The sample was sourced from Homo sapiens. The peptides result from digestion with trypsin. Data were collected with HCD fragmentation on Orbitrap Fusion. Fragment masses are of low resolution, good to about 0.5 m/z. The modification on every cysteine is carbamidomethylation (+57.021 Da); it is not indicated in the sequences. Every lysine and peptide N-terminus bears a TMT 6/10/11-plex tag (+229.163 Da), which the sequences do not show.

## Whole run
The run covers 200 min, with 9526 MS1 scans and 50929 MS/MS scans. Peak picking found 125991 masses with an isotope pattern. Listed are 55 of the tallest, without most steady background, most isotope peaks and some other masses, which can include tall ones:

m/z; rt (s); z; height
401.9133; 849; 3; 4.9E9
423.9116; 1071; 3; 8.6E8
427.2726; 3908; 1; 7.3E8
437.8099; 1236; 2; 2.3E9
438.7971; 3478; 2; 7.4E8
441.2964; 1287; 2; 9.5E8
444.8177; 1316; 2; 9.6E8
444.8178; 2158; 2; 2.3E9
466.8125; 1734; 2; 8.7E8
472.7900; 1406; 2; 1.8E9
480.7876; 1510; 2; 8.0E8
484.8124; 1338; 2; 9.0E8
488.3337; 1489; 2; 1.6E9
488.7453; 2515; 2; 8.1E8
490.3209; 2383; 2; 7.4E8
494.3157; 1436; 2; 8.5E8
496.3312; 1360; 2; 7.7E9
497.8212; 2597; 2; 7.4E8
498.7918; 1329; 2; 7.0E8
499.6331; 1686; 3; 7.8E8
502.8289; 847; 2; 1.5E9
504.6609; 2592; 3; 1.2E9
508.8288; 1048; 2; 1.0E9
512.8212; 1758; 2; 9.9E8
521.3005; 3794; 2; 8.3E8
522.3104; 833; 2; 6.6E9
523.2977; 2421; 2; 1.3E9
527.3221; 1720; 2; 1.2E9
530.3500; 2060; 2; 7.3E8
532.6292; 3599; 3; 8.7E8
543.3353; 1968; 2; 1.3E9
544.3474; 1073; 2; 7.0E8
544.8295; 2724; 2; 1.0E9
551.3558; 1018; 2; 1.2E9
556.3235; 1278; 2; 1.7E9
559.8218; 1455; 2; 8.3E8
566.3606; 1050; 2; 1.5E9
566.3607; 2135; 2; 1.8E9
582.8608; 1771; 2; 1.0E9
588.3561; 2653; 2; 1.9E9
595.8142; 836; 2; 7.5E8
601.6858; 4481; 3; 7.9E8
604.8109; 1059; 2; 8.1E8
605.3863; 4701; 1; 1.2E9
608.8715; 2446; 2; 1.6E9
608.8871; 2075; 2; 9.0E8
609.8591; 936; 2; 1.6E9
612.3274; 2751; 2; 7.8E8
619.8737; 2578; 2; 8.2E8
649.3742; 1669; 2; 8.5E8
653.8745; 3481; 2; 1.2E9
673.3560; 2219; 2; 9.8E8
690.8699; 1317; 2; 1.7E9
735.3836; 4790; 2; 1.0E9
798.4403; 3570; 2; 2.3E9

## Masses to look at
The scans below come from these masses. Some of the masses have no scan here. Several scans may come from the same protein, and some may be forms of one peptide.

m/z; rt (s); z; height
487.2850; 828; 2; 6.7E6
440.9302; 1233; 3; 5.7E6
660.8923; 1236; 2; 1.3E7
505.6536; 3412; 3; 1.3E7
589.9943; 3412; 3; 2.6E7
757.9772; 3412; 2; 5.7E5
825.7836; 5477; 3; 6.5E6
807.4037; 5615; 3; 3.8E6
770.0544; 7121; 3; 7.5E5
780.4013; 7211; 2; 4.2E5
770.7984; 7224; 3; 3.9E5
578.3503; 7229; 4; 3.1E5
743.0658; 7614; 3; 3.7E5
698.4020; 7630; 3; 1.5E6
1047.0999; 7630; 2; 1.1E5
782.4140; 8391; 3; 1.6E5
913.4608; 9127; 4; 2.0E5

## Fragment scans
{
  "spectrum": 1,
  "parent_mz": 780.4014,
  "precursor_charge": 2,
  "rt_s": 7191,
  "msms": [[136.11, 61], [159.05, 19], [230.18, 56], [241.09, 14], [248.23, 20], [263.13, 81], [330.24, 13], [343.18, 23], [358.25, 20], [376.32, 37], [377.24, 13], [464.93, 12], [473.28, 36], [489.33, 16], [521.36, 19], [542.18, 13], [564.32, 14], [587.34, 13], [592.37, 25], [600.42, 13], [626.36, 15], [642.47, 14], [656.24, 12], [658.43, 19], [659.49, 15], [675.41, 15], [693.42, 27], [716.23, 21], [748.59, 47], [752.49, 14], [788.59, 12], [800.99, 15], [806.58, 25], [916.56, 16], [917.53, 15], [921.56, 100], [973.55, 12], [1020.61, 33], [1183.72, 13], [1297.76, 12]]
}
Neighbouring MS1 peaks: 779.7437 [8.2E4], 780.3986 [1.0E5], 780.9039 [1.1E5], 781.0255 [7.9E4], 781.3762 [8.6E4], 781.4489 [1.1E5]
Top hit: QYATLDVYNPF [high]
Fragment annotation:
b6: 921.56
y2: 263.13
imm. Y: 136.11
b7: 1020.61
b4: 693.42
b5: 806.58
b3: 592.37
b1: 358.25
b2: 521.36
b4-H2O: 675.41
a3: 564.32
y3: 377.24
a1: 330.24
b8: 1183.72
b9: 1297.76
b5-H2O: 788.59

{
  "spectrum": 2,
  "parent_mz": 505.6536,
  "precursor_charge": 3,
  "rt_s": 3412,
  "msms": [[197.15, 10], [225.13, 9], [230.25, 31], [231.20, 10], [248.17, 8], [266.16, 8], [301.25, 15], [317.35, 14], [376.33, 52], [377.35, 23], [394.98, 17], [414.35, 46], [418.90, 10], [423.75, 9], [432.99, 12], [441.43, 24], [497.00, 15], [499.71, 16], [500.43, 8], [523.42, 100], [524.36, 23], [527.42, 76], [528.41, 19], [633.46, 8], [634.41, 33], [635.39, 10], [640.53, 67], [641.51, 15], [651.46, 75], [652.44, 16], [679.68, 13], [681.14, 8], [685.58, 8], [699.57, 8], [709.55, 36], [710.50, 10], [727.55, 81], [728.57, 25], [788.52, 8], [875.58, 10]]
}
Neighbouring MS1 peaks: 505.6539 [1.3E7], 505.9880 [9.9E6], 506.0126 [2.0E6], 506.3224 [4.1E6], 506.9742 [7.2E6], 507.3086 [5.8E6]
Top hit: ALLLSHQFK [high]
Fragment annotation:
y2: 523.42
b5: 727.55
b3: 527.42
y3: 651.46
b4: 640.53
y1: 376.33
b2: 414.35
b5-H2O: 709.55
y3-NH3: 634.41
b5 isotope: 728.57
y2 isotope: 524.36
b3 isotope: 528.41
y4 2+: 394.98
y3 isotope: 652.44
precursor-H2O 3+: 499.71
b7 2+: 497.00
b1: 301.25
b4 isotope: 641.51
b6 2+: 432.99
b5-H2O isotope: 710.50
y5: 875.58
y3-NH3 isotope: 635.39
y4: 788.52
a5: 699.57
y3-H2O: 633.46

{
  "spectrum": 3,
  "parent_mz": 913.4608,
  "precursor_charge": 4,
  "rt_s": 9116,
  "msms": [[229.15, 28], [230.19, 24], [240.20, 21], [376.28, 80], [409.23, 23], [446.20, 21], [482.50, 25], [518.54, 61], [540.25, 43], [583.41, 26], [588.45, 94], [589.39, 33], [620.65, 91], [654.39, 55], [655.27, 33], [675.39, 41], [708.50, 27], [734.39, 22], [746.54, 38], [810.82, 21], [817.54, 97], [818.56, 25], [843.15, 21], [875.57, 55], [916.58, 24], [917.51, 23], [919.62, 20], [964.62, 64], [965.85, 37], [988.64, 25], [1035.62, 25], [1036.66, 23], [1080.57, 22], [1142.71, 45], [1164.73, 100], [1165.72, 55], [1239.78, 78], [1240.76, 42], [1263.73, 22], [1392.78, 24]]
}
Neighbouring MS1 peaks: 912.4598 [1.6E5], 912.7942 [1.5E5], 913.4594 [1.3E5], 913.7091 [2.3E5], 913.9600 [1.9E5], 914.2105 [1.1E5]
Top hit: NPVNYFAEVEQIAFDPSNM(+15.99)PPGIEASPDK [high]
Fragment annotation:
b8: 1164.73
b5: 817.54
y3: 588.45
y10 2+: 620.65
y1: 376.28
y10: 1239.78
b6: 964.62
b7 2+: 518.54
y6: 875.57
b8 isotope: 1165.72
b4: 654.39
y9: 1142.71
y10 isotope: 1240.76
y4: 675.39
y5: 746.54
y3 isotope: 589.39
y7: 988.64
b7: 1035.62
b5 isotope: 818.56
b10: 1392.78
b5 2+: 409.23
b9: 1263.73
y14 2+: 843.15

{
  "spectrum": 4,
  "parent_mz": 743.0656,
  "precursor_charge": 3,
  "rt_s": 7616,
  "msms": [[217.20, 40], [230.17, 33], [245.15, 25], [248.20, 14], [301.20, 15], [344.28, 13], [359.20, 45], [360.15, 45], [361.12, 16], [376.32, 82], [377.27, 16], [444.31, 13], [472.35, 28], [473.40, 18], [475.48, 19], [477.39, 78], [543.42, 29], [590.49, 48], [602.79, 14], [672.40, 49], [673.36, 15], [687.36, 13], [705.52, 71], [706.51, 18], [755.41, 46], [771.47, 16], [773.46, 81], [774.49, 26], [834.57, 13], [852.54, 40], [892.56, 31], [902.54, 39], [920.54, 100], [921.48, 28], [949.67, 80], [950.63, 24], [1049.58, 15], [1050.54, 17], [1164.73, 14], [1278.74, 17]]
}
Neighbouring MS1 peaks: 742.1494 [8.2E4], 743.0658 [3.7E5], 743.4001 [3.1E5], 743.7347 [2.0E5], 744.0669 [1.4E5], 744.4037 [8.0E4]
Top hit: NQAETFPFNPFDLTK [high]
Fragment annotation:
b6: 920.54
y1: 376.32
b5: 773.46
y6: 949.67
y2: 477.39
y4: 705.52
b4: 672.40
y3: 590.49
b5-H2O: 755.41
y5: 852.54
b6-H2O: 902.54
a6: 892.56
b3: 543.42
b6 isotope: 921.48
b2: 472.35
b5 isotope: 774.49
y6 isotope: 950.63
y6 2+: 475.48
y4 isotope: 706.51
b9: 1278.74
y1 isotope: 377.27
b4 isotope: 673.36
b8: 1164.73
a2: 444.31
b1: 344.28

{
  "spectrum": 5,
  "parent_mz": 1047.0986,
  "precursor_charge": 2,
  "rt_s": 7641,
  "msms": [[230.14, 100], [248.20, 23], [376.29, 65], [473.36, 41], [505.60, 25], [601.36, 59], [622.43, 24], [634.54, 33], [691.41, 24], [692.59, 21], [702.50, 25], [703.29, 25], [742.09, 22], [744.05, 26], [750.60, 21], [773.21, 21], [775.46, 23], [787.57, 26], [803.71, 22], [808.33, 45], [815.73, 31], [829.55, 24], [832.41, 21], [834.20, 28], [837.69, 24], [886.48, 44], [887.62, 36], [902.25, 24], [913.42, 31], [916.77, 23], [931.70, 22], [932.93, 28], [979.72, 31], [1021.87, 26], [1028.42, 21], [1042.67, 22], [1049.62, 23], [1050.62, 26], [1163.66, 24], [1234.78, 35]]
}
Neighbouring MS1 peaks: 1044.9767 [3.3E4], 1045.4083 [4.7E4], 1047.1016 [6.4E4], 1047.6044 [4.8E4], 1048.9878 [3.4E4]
Top hit: QGADTLAYIALLEEK [high]
Fragment annotation:
y1: 376.29
b4: 601.36
b7: 886.48
y3: 634.54
b6: 815.73
a6: 787.57
b5: 702.50
y2: 505.60
b8: 1049.62
y6: 931.70

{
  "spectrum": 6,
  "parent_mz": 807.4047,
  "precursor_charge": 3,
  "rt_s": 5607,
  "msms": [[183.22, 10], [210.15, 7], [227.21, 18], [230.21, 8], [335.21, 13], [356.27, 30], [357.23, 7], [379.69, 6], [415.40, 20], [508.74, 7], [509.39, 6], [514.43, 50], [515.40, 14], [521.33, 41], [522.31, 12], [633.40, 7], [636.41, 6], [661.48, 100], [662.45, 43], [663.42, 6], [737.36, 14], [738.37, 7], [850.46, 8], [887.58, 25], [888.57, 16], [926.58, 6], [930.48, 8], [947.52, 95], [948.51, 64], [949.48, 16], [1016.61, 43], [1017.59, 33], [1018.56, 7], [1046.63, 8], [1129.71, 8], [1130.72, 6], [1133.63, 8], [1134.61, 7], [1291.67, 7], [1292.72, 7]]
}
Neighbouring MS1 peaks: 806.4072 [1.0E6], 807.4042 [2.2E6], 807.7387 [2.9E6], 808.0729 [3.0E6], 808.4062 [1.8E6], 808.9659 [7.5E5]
Top hit: NAVFPEELGTSVPLTDGECR [high]
Fragment annotation:
b4: 661.48
y8: 947.52
y8 isotope: 948.51
b3: 514.43
b4 isotope: 662.45
b7: 1016.61
y4: 521.33
b7 isotope: 1017.59
b6: 887.58
b2: 415.40
b6 isotope: 888.57
y6: 737.36
b3 isotope: 515.40
y2: 335.21
y4 isotope: 522.31
y9: 1046.63
y10: 1133.63
y8-NH3: 930.48
y7: 850.46
b8: 1129.71
a4: 633.40
y6 isotope: 738.37
y12: 1291.67
b8 isotope: 1130.72
y5: 636.41

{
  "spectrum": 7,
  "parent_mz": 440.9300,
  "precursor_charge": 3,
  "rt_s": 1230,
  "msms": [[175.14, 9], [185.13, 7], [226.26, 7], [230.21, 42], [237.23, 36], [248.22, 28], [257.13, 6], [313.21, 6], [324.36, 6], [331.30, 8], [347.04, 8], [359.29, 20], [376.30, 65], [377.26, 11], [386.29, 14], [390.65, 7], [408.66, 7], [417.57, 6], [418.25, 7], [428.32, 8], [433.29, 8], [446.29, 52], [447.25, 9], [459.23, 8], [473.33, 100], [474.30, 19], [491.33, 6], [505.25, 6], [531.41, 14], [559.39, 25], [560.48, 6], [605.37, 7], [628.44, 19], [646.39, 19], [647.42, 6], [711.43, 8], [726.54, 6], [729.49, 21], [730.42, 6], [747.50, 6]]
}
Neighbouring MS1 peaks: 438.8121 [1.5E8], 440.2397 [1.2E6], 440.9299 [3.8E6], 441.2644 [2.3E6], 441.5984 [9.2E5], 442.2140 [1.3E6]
Top hit: ESISTTPK [high]
Fragment annotation:
y2: 473.33
y1: 376.30
b2: 446.29
y2 2+: 237.23
b3: 559.39
b5-H2O: 729.49
b1: 359.29
y2 isotope: 474.30
b4: 646.39
b4-H2O: 628.44
a3: 531.41
y1 isotope: 377.26
b2 isotope: 447.25
b2-H2O: 428.32
a1: 331.30
a2: 418.25
b5-H2O isotope: 730.42
b5: 747.50
b3 isotope: 560.48
b4 isotope: 647.42

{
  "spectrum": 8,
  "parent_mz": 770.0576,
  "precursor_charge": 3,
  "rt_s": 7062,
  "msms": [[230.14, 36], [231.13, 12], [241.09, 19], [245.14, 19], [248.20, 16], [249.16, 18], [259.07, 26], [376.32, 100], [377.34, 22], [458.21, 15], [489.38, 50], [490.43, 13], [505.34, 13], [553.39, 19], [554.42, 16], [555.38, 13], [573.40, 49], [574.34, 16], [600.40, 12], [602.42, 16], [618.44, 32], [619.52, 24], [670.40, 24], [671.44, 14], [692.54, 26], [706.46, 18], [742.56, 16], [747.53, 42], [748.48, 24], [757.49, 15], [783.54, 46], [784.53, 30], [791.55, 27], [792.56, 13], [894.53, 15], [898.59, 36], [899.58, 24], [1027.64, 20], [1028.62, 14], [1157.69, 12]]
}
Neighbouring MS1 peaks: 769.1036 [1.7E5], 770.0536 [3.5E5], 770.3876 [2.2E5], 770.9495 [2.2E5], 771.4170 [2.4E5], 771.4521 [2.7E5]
Top hit: IDDPIDEEEEFEELK [high]
Fragment annotation:
y1: 376.32
y2: 489.38
b3: 573.40
b5: 783.54
y4: 747.53
b6: 898.59
y3: 618.44
b5 isotope: 784.53
b6 isotope: 899.58
y4 isotope: 748.48
b4: 670.40
y1 isotope: 377.34
b7: 1027.64
b3 isotope: 574.34
y5: 894.53
b2: 458.21
b7 isotope: 1028.62
y2 isotope: 490.43
b7-H2O 2+: 505.34
y3-H2O: 600.40

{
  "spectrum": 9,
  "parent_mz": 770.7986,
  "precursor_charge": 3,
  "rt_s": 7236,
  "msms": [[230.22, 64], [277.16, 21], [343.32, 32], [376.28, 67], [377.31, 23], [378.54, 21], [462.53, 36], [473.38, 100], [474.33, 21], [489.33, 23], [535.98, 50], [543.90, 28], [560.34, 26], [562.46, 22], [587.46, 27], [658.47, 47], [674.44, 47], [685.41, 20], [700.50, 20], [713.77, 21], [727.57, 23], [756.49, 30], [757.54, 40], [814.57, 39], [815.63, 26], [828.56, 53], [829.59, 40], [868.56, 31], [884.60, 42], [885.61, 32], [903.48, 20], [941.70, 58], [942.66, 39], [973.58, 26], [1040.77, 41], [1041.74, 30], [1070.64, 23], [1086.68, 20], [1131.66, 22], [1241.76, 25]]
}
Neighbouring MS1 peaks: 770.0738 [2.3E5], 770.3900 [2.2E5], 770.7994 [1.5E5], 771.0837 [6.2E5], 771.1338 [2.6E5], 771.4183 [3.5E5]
Top hit: LLGVDTLVVTNAAGGLNPK [high]
Fragment annotation:
y2: 473.38
y1: 376.28
b7: 941.70
b6: 828.56
y9 2+: 535.98
b8: 1040.77
y5: 757.54
y6: 814.57
b7 isotope: 942.66
y7: 885.61
b1: 343.32
y7-NH3: 868.56
b8 isotope: 1041.74
y3: 587.46
y6 isotope: 815.63
y9: 1070.64
y1 isotope: 377.31
b5: 727.57
b12 2+: 713.77
y2 isotope: 474.33
y4: 700.50
y12 2+: 685.41

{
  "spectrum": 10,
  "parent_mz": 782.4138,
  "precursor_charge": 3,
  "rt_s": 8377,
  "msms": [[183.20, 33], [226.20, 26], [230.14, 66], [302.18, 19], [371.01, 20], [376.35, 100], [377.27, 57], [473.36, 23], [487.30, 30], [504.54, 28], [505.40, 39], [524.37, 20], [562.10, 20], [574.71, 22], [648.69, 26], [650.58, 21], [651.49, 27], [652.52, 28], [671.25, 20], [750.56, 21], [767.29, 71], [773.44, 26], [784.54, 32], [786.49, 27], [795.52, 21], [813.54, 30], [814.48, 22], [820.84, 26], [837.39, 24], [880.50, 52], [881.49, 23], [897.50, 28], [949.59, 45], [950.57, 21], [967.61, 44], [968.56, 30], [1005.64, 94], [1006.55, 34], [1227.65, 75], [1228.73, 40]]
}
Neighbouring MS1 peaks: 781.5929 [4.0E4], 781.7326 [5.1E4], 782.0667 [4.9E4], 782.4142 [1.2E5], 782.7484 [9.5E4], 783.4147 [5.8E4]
Top hit: FFQDISMEIPQEFQK [high]
Fragment annotation:
y1: 376.35
y6: 1005.64
b8: 1227.65
b5: 880.50
b6-H2O: 949.59
b6: 967.61
b8 isotope: 1228.73
y6 isotope: 1006.55
b6 isotope: 968.56
y2-NH3: 487.30
b3: 652.52
y2: 504.54
y3: 651.49
b5 isotope: 881.49
b2: 524.37
b9 2+: 671.25

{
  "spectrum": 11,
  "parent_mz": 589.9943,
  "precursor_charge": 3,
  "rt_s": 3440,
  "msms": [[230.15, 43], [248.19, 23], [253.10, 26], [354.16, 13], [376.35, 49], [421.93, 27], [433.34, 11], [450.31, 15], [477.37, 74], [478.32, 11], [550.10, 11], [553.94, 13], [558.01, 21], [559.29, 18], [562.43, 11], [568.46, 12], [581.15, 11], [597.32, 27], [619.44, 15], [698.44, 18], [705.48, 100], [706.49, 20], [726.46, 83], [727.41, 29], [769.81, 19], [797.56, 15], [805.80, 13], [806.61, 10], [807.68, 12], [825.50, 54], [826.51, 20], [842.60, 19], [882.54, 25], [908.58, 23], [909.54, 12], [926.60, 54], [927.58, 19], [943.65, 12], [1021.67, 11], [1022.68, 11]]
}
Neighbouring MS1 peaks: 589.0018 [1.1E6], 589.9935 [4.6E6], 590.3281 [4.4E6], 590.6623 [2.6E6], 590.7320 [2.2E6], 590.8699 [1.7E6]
Top hit: GYFEVTHDITK [high]
Fragment annotation:
y4: 705.48
b4: 726.46
y2: 477.37
b5: 825.50
b6: 926.60
y1: 376.35
b4 isotope: 727.41
y5 2+: 421.93
b3: 597.32
b6-H2O: 908.58
b5 isotope: 826.51
y4 isotope: 706.49
y5: 842.60
b6 isotope: 927.58
a4: 698.44
b2: 450.31
y6: 943.65
b6-H2O isotope: 909.54
y2 isotope: 478.32

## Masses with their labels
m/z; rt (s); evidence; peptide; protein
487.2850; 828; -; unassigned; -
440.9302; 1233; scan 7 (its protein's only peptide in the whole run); ESISTTPK; DDX52 (rests on one peptide)
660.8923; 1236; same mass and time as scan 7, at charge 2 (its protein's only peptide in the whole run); ESISTTPK; DDX52 (rests on one peptide)
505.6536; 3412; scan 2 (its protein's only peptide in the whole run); ALLLSHQFK; TMEM201 (rests on one peptide)
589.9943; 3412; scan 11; GYFEVTHDITK; CAT
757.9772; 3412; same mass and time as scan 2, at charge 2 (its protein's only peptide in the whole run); ALLLSHQFK; TMEM201 (rests on one peptide)
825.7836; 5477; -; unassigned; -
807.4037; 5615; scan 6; NAVFPEELGTSVPLTDGECR; PHIP
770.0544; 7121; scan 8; IDDPIDEEEEFEELK; PHIP
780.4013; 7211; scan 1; QYATLDVYNPF; SCAMP3
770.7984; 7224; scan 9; LLGVDTLVVTNAAGGLNPK; PNP
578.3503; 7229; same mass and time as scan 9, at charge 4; LLGVDTLVVTNAAGGLNPK; PNP
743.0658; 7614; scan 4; NQAETFPFNPFDLTK; CAT
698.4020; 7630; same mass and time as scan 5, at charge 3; QGADTLAYIALLEEK; MTX3
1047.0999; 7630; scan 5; QGADTLAYIALLEEK; MTX3
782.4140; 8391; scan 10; FFQDISMEIPQEFQK; SCAMP3
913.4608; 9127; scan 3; NPVNYFAEVEQIAFDPSNM(+15.99)PPGIEASPDK; CAT

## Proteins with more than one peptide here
- Scans 1 and 10: 2 peptides of Secretory carrier-associated membrane protein 3 (SCAMP3, O14828). These scans cover residues 34-44 and 148-162 of its 347 residues.
- Scans 3, 4 and 11: 3 peptides of Catalase (CAT, P04040). These scans cover residues 83-93, 287-301 and 321-349 of its 527 residues.
- Scans 6 and 8: 2 peptides of PH-interacting protein (PHIP, Q8WWQ0). These scans cover residues 1126-1145 and 1746-1760 of its 1821 residues.